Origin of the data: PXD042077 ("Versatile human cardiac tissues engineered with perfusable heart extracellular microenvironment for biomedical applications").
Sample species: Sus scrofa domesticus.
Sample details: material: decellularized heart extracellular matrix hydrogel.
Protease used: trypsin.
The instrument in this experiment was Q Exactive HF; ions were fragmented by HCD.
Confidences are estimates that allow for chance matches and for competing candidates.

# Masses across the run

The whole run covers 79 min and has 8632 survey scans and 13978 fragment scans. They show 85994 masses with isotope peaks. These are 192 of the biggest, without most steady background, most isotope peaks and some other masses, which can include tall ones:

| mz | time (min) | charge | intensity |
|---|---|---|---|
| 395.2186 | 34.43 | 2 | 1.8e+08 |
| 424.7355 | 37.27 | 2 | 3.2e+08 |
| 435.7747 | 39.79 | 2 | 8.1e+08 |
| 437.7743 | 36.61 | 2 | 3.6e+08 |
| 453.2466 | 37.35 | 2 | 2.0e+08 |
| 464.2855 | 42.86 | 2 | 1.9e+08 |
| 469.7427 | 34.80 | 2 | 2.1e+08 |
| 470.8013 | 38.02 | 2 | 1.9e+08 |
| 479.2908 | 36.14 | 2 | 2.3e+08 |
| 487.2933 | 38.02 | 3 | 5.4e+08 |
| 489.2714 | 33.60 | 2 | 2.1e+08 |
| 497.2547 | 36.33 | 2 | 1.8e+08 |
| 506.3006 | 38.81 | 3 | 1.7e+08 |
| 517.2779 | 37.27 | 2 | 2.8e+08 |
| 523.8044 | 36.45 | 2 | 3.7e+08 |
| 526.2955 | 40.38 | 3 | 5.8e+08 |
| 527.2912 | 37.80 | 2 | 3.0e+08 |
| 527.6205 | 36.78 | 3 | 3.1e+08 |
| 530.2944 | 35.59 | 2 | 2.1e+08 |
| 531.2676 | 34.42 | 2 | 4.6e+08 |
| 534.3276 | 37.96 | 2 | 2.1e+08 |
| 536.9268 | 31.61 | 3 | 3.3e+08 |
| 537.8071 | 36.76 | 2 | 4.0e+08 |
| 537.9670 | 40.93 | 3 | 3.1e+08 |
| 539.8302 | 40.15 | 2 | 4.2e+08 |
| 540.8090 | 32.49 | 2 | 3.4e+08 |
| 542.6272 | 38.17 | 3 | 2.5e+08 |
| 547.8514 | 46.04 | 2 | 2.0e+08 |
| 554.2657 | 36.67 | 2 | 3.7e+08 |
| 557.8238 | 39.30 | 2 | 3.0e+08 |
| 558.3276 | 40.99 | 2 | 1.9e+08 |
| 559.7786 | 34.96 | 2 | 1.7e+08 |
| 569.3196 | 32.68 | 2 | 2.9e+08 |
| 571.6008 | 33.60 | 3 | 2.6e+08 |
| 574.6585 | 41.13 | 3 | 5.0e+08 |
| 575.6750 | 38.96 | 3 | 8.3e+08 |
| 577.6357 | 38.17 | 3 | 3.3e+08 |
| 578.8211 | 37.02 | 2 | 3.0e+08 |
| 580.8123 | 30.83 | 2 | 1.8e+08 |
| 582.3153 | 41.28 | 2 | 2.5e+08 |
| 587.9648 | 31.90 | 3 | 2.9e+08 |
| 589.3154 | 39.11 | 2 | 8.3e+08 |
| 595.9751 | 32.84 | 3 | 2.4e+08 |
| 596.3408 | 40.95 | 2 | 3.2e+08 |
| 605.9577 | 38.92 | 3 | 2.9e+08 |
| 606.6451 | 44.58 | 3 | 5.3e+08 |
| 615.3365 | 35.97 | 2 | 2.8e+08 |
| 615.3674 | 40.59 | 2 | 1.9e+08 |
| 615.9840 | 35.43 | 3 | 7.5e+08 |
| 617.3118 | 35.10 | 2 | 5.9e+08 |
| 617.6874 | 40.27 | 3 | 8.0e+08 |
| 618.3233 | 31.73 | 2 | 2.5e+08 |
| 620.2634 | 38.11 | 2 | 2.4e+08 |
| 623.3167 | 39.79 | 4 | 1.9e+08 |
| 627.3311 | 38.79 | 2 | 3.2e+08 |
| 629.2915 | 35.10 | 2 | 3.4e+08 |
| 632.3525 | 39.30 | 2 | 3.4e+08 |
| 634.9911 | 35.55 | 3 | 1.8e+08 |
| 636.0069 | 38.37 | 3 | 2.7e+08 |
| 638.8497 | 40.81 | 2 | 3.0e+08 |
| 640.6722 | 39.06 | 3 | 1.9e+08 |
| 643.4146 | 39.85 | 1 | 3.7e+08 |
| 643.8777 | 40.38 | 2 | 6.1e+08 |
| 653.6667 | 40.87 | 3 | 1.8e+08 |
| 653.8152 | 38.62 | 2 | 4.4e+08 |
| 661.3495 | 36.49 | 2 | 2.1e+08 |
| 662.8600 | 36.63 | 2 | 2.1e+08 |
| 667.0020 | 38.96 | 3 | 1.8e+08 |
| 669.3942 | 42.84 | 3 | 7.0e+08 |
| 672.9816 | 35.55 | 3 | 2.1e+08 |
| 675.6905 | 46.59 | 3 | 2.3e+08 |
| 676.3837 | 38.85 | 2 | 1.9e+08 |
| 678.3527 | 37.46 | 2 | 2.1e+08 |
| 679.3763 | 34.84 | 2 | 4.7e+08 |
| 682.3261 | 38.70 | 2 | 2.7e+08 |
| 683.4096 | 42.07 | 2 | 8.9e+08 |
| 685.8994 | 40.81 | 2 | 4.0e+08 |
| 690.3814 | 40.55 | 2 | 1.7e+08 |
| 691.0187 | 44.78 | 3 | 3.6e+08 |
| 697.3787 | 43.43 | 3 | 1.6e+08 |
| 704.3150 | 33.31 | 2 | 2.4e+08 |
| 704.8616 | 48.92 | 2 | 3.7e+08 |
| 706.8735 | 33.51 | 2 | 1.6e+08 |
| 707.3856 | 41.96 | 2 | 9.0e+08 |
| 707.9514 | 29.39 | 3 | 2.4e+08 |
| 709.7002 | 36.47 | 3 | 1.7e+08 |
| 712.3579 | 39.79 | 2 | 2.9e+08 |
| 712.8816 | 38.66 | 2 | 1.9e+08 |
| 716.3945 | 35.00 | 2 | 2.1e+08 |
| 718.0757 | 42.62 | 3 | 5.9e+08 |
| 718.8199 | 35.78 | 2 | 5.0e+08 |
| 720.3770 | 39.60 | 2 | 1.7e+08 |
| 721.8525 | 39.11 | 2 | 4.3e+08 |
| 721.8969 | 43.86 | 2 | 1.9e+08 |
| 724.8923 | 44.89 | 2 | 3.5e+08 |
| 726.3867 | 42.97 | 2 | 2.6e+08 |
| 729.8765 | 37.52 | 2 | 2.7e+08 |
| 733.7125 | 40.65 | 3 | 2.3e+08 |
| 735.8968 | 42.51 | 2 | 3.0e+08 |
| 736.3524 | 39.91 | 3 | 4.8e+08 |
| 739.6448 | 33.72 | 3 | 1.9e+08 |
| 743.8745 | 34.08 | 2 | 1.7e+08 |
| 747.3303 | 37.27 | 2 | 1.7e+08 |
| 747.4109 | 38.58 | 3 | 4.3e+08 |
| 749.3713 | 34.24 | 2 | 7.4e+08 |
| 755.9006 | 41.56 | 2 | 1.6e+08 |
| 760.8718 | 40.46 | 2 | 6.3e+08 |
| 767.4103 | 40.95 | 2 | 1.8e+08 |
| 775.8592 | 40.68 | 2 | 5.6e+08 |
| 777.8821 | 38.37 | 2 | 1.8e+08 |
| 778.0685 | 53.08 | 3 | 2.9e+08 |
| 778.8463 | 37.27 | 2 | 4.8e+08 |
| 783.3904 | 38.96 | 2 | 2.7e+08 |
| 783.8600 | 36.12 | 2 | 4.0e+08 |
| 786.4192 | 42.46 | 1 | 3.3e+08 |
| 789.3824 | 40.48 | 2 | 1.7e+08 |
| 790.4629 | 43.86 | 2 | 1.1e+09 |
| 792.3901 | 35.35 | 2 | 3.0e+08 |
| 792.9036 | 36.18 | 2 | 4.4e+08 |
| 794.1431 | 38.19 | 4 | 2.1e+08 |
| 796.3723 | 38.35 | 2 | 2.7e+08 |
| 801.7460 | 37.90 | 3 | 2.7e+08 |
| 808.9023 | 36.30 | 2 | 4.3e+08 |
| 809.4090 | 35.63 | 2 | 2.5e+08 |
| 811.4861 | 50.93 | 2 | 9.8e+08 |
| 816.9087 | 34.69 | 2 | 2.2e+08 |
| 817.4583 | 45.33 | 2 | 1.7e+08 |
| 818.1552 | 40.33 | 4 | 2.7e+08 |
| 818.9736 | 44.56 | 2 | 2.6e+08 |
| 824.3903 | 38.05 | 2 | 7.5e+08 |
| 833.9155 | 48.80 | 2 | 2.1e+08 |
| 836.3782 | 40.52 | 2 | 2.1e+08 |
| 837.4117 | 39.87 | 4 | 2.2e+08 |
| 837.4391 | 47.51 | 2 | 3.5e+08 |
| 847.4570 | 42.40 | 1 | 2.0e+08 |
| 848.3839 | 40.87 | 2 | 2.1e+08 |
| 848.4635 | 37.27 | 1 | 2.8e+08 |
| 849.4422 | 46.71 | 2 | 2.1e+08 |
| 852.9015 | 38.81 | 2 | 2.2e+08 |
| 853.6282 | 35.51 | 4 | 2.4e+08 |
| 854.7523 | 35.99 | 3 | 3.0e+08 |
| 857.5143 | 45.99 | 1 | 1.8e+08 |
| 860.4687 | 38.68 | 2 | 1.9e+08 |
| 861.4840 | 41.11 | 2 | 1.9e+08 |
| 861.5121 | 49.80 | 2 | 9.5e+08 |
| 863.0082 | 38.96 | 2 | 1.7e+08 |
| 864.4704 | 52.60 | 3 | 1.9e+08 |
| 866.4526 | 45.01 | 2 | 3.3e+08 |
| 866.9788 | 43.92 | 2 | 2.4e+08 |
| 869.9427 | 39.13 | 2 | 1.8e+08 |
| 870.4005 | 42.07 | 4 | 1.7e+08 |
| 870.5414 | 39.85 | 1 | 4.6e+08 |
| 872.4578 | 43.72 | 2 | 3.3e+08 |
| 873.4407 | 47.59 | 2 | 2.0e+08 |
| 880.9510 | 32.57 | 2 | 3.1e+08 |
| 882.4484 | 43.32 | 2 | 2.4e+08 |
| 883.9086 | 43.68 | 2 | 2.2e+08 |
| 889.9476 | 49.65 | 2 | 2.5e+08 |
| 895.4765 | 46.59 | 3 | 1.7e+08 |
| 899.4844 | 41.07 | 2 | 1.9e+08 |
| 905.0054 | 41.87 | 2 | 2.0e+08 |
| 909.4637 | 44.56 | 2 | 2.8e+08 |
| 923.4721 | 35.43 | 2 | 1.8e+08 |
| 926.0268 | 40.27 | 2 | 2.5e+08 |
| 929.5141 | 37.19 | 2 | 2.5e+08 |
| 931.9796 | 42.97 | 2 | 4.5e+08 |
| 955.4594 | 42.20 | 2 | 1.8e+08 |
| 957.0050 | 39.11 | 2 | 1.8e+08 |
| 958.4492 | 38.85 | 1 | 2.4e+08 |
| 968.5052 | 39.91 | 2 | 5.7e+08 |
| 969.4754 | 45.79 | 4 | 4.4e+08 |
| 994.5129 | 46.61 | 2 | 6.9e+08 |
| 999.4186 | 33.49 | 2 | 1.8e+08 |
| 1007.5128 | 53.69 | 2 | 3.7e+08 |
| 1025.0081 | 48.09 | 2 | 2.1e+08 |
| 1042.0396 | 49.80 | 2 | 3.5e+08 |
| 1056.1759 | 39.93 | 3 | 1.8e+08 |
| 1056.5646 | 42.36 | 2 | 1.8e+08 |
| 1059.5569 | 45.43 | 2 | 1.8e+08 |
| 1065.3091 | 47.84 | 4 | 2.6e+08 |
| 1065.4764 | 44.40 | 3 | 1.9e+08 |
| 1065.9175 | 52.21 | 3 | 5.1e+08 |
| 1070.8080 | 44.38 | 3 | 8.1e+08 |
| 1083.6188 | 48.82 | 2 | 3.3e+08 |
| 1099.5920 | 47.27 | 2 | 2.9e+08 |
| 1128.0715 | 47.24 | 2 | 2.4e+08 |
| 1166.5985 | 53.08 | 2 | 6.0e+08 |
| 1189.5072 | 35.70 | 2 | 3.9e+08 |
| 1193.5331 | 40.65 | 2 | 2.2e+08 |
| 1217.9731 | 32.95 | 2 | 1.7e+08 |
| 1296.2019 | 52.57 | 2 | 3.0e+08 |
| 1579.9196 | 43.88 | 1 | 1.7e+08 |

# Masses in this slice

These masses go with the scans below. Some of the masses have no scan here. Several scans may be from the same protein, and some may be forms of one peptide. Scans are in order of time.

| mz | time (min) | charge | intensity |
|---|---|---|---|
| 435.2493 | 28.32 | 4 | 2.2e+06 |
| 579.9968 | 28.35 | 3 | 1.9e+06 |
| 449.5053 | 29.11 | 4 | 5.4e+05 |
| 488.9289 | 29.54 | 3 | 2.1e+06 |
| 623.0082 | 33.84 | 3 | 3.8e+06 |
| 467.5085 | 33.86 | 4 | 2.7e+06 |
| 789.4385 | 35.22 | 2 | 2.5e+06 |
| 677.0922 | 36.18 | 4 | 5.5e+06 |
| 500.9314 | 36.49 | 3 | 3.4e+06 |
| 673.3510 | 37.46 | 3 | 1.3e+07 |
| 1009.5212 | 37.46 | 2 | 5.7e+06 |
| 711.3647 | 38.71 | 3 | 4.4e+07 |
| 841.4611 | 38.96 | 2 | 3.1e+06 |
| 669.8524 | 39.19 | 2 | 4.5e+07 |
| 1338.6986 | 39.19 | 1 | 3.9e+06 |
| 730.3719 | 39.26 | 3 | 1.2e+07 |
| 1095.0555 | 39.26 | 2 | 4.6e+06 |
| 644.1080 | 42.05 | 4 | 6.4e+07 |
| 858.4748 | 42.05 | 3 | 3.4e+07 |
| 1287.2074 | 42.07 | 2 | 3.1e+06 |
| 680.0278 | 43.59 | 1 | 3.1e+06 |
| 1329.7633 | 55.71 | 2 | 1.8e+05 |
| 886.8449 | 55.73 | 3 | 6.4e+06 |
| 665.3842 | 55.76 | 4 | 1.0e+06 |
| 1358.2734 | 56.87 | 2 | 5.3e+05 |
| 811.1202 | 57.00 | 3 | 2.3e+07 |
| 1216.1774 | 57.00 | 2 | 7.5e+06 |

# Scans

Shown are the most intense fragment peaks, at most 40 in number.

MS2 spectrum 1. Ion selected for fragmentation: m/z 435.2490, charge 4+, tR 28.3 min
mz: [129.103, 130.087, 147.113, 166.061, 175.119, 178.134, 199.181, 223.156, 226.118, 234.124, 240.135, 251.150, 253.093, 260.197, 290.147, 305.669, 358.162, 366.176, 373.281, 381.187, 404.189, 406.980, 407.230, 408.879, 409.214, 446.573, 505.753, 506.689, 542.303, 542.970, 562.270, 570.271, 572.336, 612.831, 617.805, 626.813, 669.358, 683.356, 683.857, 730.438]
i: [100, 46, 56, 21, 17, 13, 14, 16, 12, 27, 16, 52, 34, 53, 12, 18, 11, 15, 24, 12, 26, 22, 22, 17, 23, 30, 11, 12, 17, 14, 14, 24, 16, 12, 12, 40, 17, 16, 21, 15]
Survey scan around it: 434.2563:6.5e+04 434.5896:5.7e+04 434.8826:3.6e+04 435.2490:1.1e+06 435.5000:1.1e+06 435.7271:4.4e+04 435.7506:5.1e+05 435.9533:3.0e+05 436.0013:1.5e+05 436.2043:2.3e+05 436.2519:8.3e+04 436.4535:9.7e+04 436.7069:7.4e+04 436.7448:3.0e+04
Ions assigned:
- y1, 147.113
- y2, 260.197
- y3, 373.281
- y6, 730.438
- y10^2, 572.336
- y14^3, 542.303
- y14^4, 406.980
- b2, 251.150
- b3, 366.176
- b11^2, 626.813
- b12^2, 683.356
- y1-H2O, 129.103
- y1-NH3, 130.087
- b11-H2O^2, 617.805
- a2, 223.156
- DEI internal, 358.162
- HDK internal, 381.187
- y14^4 iso1, 407.230
- b12^2 iso1, 683.857
Proposed sequence: LHDKTGVEKDEIILK
Certainty: 99%
Other contenders: none

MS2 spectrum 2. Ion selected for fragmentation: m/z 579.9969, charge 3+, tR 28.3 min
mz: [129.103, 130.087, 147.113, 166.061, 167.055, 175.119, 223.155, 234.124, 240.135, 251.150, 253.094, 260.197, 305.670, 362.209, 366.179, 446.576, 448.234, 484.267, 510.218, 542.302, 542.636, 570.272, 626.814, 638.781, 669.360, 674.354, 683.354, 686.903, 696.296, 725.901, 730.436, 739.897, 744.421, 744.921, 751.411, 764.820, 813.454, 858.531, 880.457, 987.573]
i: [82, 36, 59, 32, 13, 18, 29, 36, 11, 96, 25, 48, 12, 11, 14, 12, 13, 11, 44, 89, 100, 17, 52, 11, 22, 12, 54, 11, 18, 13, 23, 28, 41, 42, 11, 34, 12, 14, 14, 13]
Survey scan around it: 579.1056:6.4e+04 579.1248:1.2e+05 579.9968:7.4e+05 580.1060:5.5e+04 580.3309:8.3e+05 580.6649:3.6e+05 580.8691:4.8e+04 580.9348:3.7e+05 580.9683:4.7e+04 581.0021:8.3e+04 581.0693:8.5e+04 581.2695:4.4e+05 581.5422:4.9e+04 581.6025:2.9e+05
The same neutral mass as scan 1, at another charge and at about the same time. Shared peaks include that scan's b2, b3, b11^2, b12^2, y1, y2, y6 and y14^3.
Ions assigned:
- y1, 147.113
- y2, 260.197
- y6, 730.436
- y7, 858.531
- y8, 987.573
- y12^2, 686.903
- y13^2, 744.421
- y14^3, 542.302
- b2, 251.150
- b3, 366.179
- b7, 751.411
- b8, 880.457
- b11^2, 626.814
- b12^2, 683.354
- b13^2, 739.897
- y1-H2O, 129.103
- y1-NH3, 130.087
- b12-H2O^2, 674.354
- a2, 223.155
- HD internal, 253.094
- y14^3 iso1, 542.636
- y13^2 iso1, 744.921
Proposed sequence: LHDKTGVEKDEIILK
Certainty: 99%
Other contenders: none

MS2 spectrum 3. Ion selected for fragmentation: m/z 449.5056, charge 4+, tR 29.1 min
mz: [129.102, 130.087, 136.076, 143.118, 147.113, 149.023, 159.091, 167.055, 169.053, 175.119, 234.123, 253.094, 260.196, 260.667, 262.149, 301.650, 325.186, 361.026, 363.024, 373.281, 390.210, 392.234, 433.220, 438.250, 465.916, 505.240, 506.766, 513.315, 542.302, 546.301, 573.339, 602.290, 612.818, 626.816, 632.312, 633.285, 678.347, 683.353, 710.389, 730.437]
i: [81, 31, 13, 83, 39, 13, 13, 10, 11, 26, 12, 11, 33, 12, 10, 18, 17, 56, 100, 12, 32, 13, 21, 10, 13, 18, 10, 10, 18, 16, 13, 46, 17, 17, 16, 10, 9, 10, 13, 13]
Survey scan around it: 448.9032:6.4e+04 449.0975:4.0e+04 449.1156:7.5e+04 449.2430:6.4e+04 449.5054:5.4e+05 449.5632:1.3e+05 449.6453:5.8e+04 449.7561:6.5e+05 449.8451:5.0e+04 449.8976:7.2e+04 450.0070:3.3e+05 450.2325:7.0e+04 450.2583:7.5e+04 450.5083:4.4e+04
Ions assigned:
- y1, 147.113
- y2, 260.196
- y3, 373.281
- y6, 730.437
- y14^3, 542.302
- y1-H2O, 129.102
- y1-NH3, 130.087
- a1, 143.118
Proposed sequence: [+57.0215]-LHDKTGVEKDEIILK
Certainty: 25%
Other contenders: none

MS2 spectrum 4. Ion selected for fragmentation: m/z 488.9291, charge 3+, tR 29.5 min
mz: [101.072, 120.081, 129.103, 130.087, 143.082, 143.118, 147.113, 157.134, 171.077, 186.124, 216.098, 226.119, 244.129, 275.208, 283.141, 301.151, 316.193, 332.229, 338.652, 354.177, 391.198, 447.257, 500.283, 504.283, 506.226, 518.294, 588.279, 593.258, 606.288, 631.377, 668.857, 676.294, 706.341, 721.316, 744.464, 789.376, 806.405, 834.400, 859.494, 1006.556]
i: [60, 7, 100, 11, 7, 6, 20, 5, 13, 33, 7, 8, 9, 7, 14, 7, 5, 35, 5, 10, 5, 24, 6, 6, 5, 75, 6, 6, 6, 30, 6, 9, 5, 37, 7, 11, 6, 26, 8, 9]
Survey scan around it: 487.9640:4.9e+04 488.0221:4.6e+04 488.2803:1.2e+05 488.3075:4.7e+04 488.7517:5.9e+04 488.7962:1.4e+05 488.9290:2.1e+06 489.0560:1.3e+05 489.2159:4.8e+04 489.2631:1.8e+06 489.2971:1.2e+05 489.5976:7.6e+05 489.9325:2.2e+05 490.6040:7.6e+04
Ions assigned:
- y1, 147.113
- y2, 275.208
- y3, 332.229
- y4, 447.257
- y5, 518.294
- y6, 631.377
- y6^2, 316.193
- y7, 744.464
- y8, 859.494
- y9, 1006.556
- y12^2, 668.857
- b2, 216.098
- b5, 606.288
- b6, 721.316
- b7, 834.400
- y1-H2O, 129.103
- y1-NH3, 130.087
- y5-H2O, 500.283
- b5-H2O, 588.279
- a1, 101.072
- a7, 806.405
- GK internal, 186.124
- DK internal, 244.129
- DGK internal, 301.151
- DKF internal, 391.198
- KFDI internal, 504.283
- DKFD internal, 506.226
- immonium F, 120.081
Proposed sequence: [+57.0215]-ASDKFDIIADGKK
Certainty: 90%
Other contenders: none

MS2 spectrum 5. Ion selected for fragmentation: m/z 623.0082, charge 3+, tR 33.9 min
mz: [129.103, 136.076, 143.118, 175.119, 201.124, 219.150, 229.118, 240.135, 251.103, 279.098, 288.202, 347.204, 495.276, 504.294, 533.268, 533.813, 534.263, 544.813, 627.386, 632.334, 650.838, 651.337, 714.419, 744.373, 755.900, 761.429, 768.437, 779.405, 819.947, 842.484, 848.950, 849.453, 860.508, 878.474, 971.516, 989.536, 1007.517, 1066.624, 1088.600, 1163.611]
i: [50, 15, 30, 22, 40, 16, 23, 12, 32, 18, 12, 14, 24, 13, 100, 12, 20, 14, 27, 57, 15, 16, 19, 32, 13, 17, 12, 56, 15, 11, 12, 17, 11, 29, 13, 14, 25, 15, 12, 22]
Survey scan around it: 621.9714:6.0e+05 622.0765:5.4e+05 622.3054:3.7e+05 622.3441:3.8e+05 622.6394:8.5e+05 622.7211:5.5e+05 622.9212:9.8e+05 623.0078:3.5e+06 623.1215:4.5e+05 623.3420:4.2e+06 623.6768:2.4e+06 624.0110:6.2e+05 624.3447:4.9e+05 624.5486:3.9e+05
Ions assigned:
- y1, 175.119
- y3, 347.204
- y5, 533.268
- y6, 632.334
- y7, 779.405
- y8, 878.474
- y9, 1007.517
- y11, 1163.611
- y12^2, 650.838
- y14^2, 755.900
- y15^2, 819.947
- b2, 229.118
- b7, 761.429
- b8, 860.508
- b9, 989.536
- b9^2, 495.276
- b10, 1088.600
- b10^2, 544.813
- b8-H2O, 842.484
- b9-H2O, 971.516
- a2, 201.124
- PLHGV internal, 504.294
- y12^2 iso1, 651.337
Proposed sequence: VEKPLHGVEVFVGETAR
Certainty: 99%
Other contenders: none

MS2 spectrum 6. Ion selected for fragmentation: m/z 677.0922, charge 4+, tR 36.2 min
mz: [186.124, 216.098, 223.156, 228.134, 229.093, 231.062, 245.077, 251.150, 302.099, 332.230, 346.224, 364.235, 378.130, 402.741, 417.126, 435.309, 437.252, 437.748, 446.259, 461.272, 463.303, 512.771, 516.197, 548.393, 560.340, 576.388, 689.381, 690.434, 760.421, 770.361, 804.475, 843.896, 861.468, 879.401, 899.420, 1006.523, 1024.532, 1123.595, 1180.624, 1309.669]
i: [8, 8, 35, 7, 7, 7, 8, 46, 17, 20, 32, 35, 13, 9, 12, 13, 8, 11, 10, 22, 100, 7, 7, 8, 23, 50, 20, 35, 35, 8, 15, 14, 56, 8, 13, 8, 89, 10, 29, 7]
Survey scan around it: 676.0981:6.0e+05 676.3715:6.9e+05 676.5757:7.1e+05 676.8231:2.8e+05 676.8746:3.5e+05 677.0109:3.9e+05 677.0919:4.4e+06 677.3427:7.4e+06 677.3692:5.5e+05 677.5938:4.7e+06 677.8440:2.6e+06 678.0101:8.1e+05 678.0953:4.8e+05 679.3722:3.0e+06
Ions assigned:
- y3, 332.230
- y4, 461.272
- y5, 560.340
- y6, 689.381
- y7, 760.421
- y8, 861.468
- y9, 1024.532
- y9^2, 512.771
- y10, 1123.595
- y11, 1180.624
- y12, 1309.669
- y14^2, 770.361
- y15^2, 843.896
- b2, 251.150
- b3, 364.235
- b4, 463.303
- b5, 576.388
- b6, 690.434
- b7, 804.475
- b7^2, 402.741
- b8^2, 446.259
- y9-H2O, 1006.523
- y16-NH3^2, 899.420
- b3-H2O, 346.224
- b8-H2O^2, 437.252
- b8-NH3^2, 437.748
- a2, 223.156
- a4, 435.309
- a5, 548.393
- GK internal, 186.124
- SQ internal, 216.098
- IN internal, 228.134
- NN internal, 229.093
- DD internal, 231.062
- DE internal, 245.077
- DEG internal, 302.099
- FDD internal, 378.130
- DDEG internal, 417.126
Proposed sequence: HILVINNSQFDDEGVYTAEVEGKK
Certainty: 99%
Other contenders: none

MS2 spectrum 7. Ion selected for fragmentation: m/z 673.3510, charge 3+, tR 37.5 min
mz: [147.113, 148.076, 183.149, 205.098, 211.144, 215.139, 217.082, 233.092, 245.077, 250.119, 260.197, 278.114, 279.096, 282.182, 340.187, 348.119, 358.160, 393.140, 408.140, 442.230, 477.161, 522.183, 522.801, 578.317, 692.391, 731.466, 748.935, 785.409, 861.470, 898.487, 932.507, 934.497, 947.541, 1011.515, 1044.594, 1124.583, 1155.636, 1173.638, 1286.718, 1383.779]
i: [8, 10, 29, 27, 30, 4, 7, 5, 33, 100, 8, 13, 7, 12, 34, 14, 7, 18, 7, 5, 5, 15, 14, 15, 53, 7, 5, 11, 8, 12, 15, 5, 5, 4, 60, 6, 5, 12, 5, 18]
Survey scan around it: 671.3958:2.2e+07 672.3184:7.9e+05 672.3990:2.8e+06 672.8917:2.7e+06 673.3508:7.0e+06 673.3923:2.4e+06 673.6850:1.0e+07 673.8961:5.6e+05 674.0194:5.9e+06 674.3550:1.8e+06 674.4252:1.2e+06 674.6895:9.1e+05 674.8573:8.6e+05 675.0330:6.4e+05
Ions assigned:
- y1, 147.113
- y2, 260.197
- y6, 731.466
- y8, 947.541
- y9, 1044.594
- y9^2, 522.801
- y10, 1173.638
- y11, 1286.718
- y12, 1383.779
- y12^2, 692.391
- y13^2, 748.935
- b2, 278.114
- b3, 393.140
- b4, 522.183
- y10-H2O, 1155.636
- y10-H2O^2, 578.317
- a2, 250.119
- IP-CO internal, 183.149
- IP internal, 211.144
- TD internal, 217.082
- DE internal, 245.077
- YD internal, 279.096
- EIP internal, 340.187
- DEI internal, 358.160
- YDE internal, 408.140
- PTDK internal, 442.230
Proposed sequence: [+57.0215]-GYDEIPLEPTDKTEILK
Certainty: 70%
Other contenders: none

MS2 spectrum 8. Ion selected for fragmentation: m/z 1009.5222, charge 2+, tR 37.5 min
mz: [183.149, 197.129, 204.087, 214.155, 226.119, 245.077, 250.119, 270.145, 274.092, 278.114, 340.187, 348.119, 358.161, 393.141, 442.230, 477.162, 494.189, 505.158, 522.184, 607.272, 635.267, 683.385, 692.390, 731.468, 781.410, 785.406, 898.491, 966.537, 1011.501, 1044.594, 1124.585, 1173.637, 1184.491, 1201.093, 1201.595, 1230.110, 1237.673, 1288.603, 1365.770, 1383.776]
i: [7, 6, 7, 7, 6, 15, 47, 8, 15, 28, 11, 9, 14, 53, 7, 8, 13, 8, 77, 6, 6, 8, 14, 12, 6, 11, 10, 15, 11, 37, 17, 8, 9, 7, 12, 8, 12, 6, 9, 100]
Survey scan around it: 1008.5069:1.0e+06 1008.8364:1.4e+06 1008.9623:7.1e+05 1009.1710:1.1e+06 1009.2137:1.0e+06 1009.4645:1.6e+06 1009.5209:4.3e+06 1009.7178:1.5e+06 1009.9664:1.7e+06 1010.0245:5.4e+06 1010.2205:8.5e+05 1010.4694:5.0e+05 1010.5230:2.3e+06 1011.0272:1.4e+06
Ions assigned:
- y6, 731.468
- y9, 1044.594
- y10, 1173.637
- y12, 1383.776
- y12^2, 692.390
- b2, 278.114
- b3, 393.141
- b4, 522.184
- b5, 635.267
- y12-H2O, 1365.770
- y12-H2O^2, 683.385
- a2, 250.119
- a4, 494.189
- a5, 607.272
- DE internal, 245.077
- EIP internal, 340.187
- DEI internal, 358.161
- PTDK internal, 442.230
Proposed sequence: [+57.0215]-GYDEIPLEPTDKTEILK
Certainty: 35%
Other contenders: none

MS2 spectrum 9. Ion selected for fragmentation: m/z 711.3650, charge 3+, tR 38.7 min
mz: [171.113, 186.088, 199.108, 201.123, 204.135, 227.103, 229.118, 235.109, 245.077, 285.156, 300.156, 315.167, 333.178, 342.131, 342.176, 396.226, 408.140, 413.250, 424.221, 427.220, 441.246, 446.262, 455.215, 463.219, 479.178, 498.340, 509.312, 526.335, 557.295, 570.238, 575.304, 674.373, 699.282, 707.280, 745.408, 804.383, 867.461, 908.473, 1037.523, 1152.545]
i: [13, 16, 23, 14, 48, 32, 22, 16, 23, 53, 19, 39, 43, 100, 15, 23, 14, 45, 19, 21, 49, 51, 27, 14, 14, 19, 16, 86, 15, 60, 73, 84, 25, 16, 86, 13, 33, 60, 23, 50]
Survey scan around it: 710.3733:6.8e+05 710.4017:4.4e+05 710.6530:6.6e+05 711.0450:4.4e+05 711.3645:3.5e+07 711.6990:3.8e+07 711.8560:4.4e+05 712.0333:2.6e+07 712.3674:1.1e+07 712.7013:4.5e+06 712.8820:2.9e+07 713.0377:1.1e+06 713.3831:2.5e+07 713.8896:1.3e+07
Ions assigned:
- y2, 204.135
- y3, 333.178
- y4, 446.262
- y5, 575.304
- y6, 674.373
- y7, 745.408
- y8, 908.473
- y9, 1037.523
- y10, 1152.545
- b5, 526.335
- b8, 867.461
- y3-H2O, 315.167
- y5-H2O, 557.295
- b5-NH3, 509.312
- a5, 498.340
- AV internal, 171.113
- NA internal, 186.088
- PE-CO internal, 199.108
- DI-CO internal, 201.123
- PE internal, 227.103
- DI internal, 229.118
- YA internal, 235.109
- ED internal, 245.077
- NAV internal, 285.156
- AVE internal, 300.156
- PED internal, 342.131
- DEY internal, 408.140
- KNAV internal, 413.250
- PEDI internal, 455.215
- EYAV internal, 463.219
- DEYA internal, 479.178
- PEDID internal, 570.238
- PEDIDE internal, 699.282
Proposed sequence: IKNAVPEDIDEYAVEIEGK
Certainty: 99%
Other contenders: none

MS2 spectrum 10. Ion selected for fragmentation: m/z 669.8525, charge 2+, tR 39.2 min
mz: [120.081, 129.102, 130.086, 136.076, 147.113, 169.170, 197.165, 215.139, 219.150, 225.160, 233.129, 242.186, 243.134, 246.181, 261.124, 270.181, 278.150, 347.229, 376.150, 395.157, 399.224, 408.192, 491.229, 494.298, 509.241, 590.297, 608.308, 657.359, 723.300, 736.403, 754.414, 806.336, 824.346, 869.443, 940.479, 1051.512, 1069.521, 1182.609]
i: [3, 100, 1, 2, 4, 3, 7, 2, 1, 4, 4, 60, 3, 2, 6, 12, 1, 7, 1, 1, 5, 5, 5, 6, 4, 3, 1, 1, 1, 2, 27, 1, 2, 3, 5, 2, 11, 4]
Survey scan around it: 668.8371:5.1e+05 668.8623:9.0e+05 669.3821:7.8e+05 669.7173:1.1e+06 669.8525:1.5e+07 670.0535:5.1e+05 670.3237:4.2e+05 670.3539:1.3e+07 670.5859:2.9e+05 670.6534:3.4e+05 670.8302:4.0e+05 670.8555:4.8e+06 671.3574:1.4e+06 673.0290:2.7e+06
Ions assigned:
- y1, 147.113
- y2, 246.181
- y3, 347.229
- y4, 494.298
- y5, 657.359
- y6, 754.414
- y7, 869.443
- y8, 940.479
- y9, 1069.521
- y10, 1182.609
- b2, 270.181
- b3, 399.224
- y1-NH3, 130.086
- y6-H2O, 736.403
- y9-H2O, 1051.512
- a1, 129.102
- a2, 242.186
- LE-CO internal, 215.139
- PY-CO internal, 233.129
- LE internal, 243.134
- PY internal, 261.124
- DPY internal, 376.150
- PYF internal, 408.192
- PYFT internal, 509.241
- PYFTV internal, 608.308
- immonium F, 120.081
- immonium Y, 136.076
Proposed sequence: [+57.0215]-VLEADPYFTVK
Certainty: 90%
Other contenders: none

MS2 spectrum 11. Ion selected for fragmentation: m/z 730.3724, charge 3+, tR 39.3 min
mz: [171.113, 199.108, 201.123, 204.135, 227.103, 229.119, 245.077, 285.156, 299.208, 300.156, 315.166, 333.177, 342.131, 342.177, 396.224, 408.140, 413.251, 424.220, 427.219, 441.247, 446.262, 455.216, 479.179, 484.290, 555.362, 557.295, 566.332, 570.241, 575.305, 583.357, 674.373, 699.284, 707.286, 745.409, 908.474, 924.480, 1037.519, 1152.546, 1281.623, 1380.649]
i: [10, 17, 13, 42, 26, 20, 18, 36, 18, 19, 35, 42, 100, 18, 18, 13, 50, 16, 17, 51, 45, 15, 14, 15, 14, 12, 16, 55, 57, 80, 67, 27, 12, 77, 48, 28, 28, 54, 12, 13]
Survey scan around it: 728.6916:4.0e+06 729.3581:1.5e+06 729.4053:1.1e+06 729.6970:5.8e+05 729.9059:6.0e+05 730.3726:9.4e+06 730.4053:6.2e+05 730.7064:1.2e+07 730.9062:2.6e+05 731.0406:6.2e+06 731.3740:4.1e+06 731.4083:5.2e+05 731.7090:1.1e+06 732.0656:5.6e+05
Compared with scan 9, this peptide measures about 57.02 Da heavier. Shared peaks include that scan's y3, y4, y5, y6, y7, y8, y9 and y10. Shifted by that mass: scan 9's b5 to 583.357, b8 to 924.480.
Ions assigned:
- y2, 204.135
- y3, 333.177
- y4, 446.262
- y5, 575.305
- y6, 674.373
- y7, 745.409
- y8, 908.474
- y9, 1037.519
- y10, 1152.546
- y12, 1380.649
- b1, 171.113
- b2, 299.208
- b3, 413.251
- b4, 484.290
- b5, 583.357
- b8, 924.480
- b11, 1281.623
- y3-H2O, 315.166
- y5-H2O, 557.295
- b3-NH3, 396.224
- b5-NH3, 566.332
- a5, 555.362
- PE-CO internal, 199.108
- DI-CO internal, 201.123
- PE internal, 227.103
- DI internal, 229.119
- ED internal, 245.077
- NAV internal, 285.156
- AVE internal, 300.156
- PED internal, 342.131
- DEY internal, 408.140
- PEDI internal, 455.216
- DEYA internal, 479.179
- PEDID internal, 570.241
- PEDIDE internal, 699.284
Proposed sequence: [+57.0215]-IKNAVPEDIDEYAVEIEGK
Certainty: 85%
Other contenders: none

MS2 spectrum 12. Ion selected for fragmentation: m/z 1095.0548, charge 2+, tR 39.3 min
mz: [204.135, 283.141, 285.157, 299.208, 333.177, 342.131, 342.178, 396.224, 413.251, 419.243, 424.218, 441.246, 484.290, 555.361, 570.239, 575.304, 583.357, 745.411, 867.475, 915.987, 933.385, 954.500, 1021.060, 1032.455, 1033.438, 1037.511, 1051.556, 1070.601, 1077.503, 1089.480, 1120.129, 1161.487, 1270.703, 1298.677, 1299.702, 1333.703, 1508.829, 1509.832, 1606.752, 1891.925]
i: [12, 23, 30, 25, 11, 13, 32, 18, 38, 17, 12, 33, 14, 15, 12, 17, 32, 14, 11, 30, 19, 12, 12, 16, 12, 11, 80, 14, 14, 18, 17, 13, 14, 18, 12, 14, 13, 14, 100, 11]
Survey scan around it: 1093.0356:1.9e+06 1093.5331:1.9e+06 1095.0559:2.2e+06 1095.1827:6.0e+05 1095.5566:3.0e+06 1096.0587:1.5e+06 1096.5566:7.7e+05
Same neutral mass as scan 11, at another charge and at about the same time. The peaks in common include that scan's b3, b4, b5, y2, y3, y5, y7 and y9.
Ions assigned:
- y2, 204.135
- y3, 333.177
- y5, 575.304
- y7, 745.411
- y9, 1037.511
- y14, 1606.752
- b2, 299.208
- b3, 413.251
- b4, 484.290
- b5, 583.357
- b3-NH3, 396.224
- a5, 555.361
- NAV internal, 285.157
- PED internal, 342.131
- PEDID internal, 570.239
Proposed sequence: [+57.0215]-IKNAVPEDIDEYAVEIEGK
Certainty: 70%
Other contenders: none

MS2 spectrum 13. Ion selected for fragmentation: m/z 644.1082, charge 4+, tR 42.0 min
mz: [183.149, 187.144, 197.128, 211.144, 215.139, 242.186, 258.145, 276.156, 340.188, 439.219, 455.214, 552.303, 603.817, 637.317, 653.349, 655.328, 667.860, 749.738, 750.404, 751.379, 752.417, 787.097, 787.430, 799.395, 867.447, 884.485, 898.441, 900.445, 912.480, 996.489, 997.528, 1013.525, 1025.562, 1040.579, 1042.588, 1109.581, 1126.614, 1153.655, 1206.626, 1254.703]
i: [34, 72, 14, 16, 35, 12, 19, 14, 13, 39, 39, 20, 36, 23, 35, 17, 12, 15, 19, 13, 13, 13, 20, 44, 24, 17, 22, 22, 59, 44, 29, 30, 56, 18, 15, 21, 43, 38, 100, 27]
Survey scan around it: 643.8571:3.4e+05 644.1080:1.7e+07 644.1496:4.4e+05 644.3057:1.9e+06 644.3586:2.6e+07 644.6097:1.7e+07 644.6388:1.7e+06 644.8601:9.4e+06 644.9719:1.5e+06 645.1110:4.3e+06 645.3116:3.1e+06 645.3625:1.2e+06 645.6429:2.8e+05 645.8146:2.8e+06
Ions assigned:
- y2, 276.156
- y3, 439.219
- y4, 552.303
- y5, 653.349
- y6, 752.417
- y7, 867.447
- y8, 996.489
- y9, 1109.581
- y10, 1206.626
- y10^2, 603.817
- y11^2, 667.860
- y20^3, 787.097
- b2, 215.139
- b8, 884.485
- b9, 1013.525
- b10, 1126.614
- y2-H2O, 258.145
- b2-H2O, 197.128
- a2, 187.144
- PI-CO internal, 183.149
- PI internal, 211.144
- LK internal, 242.186
- PIE internal, 340.188
- PIED internal, 455.214
- PIEDVT internal, 655.328
- y20^3 iso1, 787.430
Proposed sequence: LTLGDREVELLKPIEDVTIYEK
Certainty: 99%
Other contenders: none

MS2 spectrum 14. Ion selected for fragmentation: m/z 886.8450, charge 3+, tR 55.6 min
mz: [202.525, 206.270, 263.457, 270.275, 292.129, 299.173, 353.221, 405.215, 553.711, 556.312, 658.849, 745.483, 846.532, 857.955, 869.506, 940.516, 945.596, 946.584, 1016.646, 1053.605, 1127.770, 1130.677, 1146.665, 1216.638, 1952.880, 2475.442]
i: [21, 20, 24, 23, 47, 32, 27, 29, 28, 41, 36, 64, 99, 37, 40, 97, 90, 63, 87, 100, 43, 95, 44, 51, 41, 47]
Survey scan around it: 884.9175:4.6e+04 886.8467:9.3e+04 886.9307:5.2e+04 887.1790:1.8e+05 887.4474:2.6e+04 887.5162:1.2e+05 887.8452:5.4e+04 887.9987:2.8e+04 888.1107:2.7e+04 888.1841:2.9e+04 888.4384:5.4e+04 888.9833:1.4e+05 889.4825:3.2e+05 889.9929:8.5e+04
Ions assigned:
- y7, 745.483
- y8, 846.532
- y9, 945.596
- y10, 1016.646
- y11, 1130.677
- b9, 940.516
- b10, 1053.605
- b11, 1216.638
- YQ internal, 292.129
- ALN internal, 299.173
- LYQ internal, 405.215
Proposed sequence: VKLDQAGEVLYQALNAVTTAILTVK
Certainty: 90%
Other contenders: none

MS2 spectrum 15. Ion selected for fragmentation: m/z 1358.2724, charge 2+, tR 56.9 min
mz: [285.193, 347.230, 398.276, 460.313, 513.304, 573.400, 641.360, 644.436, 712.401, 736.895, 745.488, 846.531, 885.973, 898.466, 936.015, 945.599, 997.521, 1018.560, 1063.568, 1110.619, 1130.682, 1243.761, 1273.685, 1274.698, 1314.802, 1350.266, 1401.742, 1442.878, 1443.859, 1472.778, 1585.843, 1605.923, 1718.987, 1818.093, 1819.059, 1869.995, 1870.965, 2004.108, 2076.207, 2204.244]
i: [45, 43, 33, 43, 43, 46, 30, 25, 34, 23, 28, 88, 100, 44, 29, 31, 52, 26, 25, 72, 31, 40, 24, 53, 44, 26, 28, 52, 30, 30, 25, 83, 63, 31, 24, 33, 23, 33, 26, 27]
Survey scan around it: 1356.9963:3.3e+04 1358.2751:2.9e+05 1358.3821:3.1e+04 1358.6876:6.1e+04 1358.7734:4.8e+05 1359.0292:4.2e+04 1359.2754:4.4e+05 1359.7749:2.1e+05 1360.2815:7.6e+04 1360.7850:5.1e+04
Against scan 14, the neutral mass is about 57.02 Da heavier. Shared peaks include that scan's y7, y8, y9 and y11. Moved by the same mass: that scan's b10 to 1110.619.
Ions assigned:
- y3, 347.230
- y4, 460.313
- y5, 573.400
- y6, 644.436
- y7, 745.488
- y8, 846.531
- y9, 945.599
- y11, 1130.682
- y12, 1243.761
- y13, 1314.802
- y15, 1605.923
- y17, 1818.093
- b2, 285.193
- b3, 398.276
- b4, 513.304
- b5, 641.360
- b6, 712.401
- b8, 898.466
- b10, 1110.619
- b11, 1273.685
- b12, 1401.742
- b13, 1472.778
- b13^2, 736.895
- b16^2, 885.973
- b17, 1869.995
- b20-NH3^2, 1063.568
Proposed sequence: [+57.0215]-VKLDQAGEVLYQALNAVTTAILTVK
Certainty: 65%
Other contenders: VK[+57.0215]LDQAGEVLYQALNAVTTAILTVK, probability 5%

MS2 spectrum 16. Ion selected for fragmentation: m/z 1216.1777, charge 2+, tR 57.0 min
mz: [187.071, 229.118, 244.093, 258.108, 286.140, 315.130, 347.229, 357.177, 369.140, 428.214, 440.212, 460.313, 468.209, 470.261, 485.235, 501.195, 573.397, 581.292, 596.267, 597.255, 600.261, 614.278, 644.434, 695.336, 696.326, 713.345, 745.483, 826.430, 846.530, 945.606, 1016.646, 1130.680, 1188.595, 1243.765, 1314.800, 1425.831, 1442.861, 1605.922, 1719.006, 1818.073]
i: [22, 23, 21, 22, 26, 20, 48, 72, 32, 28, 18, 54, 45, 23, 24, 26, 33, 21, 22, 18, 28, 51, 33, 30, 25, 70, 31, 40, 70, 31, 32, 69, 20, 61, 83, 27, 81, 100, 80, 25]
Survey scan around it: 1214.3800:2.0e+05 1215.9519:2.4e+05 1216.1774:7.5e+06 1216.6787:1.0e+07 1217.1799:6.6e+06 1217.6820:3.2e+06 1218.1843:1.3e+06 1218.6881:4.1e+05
Compared with scan 14, this peptide measures about 227.17 Da lighter. Shared peaks include that scan's y7, y8, y9 and y11. Shifted by that mass: that scan's b9 to 713.345 (b7 here), b10 to 826.430 (b8 here).
Ions assigned:
- y3, 347.229
- y4, 460.313
- y5, 573.397
- y6, 644.434
- y7, 745.483
- y8, 846.530
- y9, 945.606
- y11, 1130.680
- y12, 1243.765
- y13, 1314.800
- y14, 1442.861
- y15, 1605.922
- y16, 1719.006
- y17, 1818.073
- b2, 229.118
- b3, 357.177
- b4, 428.214
- b5, 485.235
- b6, 614.278
- b7, 713.345
- b8, 826.430
- b11, 1188.595
- y14-NH3, 1425.831
- b5-NH3, 468.209
- b6-H2O, 596.267
- b6-NH3, 597.255
- b7-H2O, 695.336
- b7-NH3, 696.326
- GE internal, 187.071
- DQ internal, 244.093
- AGE internal, 258.108
- GEV internal, 286.140
- DQA internal, 315.130
Proposed sequence: LDQAGEVLYQALNAVTTAILTVK
Certainty: 99%
Other contenders: none

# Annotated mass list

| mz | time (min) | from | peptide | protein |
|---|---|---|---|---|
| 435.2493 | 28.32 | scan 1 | LHDKTGVEKDEIILK | Titin (A0A8D0P1X1) |
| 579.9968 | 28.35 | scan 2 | LHDKTGVEKDEIILK | Titin (A0A8D0P1X1) |
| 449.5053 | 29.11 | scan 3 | [+57.0215]-LHDKTGVEKDEIILK (only a guess) | Titin (A0A8D0P1X1), if the peptide is right |
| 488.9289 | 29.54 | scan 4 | [+57.0215]-ASDKFDIIADGKK | Titin (A0A8D0P1X1) |
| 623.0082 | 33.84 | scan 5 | VEKPLHGVEVFVGETAR | Titin (A0A8D0P1X1) |
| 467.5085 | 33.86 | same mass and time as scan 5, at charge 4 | VEKPLHGVEVFVGETAR | Titin (A0A8D0P1X1) |
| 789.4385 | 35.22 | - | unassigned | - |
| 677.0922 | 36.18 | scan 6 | HILVINNSQFDDEGVYTAEVEGKK | Titin (A0A8D0P1X1) |
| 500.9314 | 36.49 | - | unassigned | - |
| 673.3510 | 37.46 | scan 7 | [+57.0215]-GYDEIPLEPTDKTEILK (uncertain) | Titin (A0A8D0P1X1), if the peptide is right |
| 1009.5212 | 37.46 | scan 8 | [+57.0215]-GYDEIPLEPTDKTEILK (only a guess) | Titin (A0A8D0P1X1), if the peptide is right |
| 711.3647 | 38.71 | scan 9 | IKNAVPEDIDEYAVEIEGK | Titin (A0A8D0P1X1) |
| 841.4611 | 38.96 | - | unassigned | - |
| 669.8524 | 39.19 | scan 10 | [+57.0215]-VLEADPYFTVK | Titin (A0A8D0P1X1) |
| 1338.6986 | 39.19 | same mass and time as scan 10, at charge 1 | [+57.0215]-VLEADPYFTVK | Titin (A0A8D0P1X1) |
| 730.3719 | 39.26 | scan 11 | [+57.0215]-IKNAVPEDIDEYAVEIEGK | Titin (A0A8D0P1X1) |
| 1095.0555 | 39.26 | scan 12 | [+57.0215]-IKNAVPEDIDEYAVEIEGK (uncertain) | Titin (A0A8D0P1X1), if the peptide is right |
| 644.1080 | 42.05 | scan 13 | LTLGDREVELLKPIEDVTIYEK | Titin (A0A8D0P1X1) |
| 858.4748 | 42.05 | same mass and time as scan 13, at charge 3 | LTLGDREVELLKPIEDVTIYEK | Titin (A0A8D0P1X1) |
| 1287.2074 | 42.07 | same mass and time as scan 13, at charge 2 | LTLGDREVELLKPIEDVTIYEK | Titin (A0A8D0P1X1) |
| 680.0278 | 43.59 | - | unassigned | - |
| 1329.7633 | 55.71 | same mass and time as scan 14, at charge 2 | VKLDQAGEVLYQALNAVTTAILTVK | Titin (A0A8D0P1X1) |
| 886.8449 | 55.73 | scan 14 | VKLDQAGEVLYQALNAVTTAILTVK | Titin (A0A8D0P1X1) |
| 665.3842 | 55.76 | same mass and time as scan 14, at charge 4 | VKLDQAGEVLYQALNAVTTAILTVK | Titin (A0A8D0P1X1) |
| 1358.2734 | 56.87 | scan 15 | [+57.0215]-VKLDQAGEVLYQALNAVTTAILTVK (uncertain) | Titin (A0A8D0P1X1), if the peptide is right |
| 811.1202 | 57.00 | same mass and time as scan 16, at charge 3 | LDQAGEVLYQALNAVTTAILTVK | Titin (A0A8D0P1X1) |
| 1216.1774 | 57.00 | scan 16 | LDQAGEVLYQALNAVTTAILTVK | Titin (A0A8D0P1X1) |

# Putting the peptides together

- Scans 1, 2, 4, 5, 6, 9, 10, 11, 13, 14 and 16: 9 peptides of Titin (A0A8D0P1X1). These scans cover residues 4974-4992, 4998-5019, 5066-5090, 5134-5170, 5266-5291 and 5361-5377 of its 27034 residues. Scans 3, 7, 8, 12 and 15 may belong here too.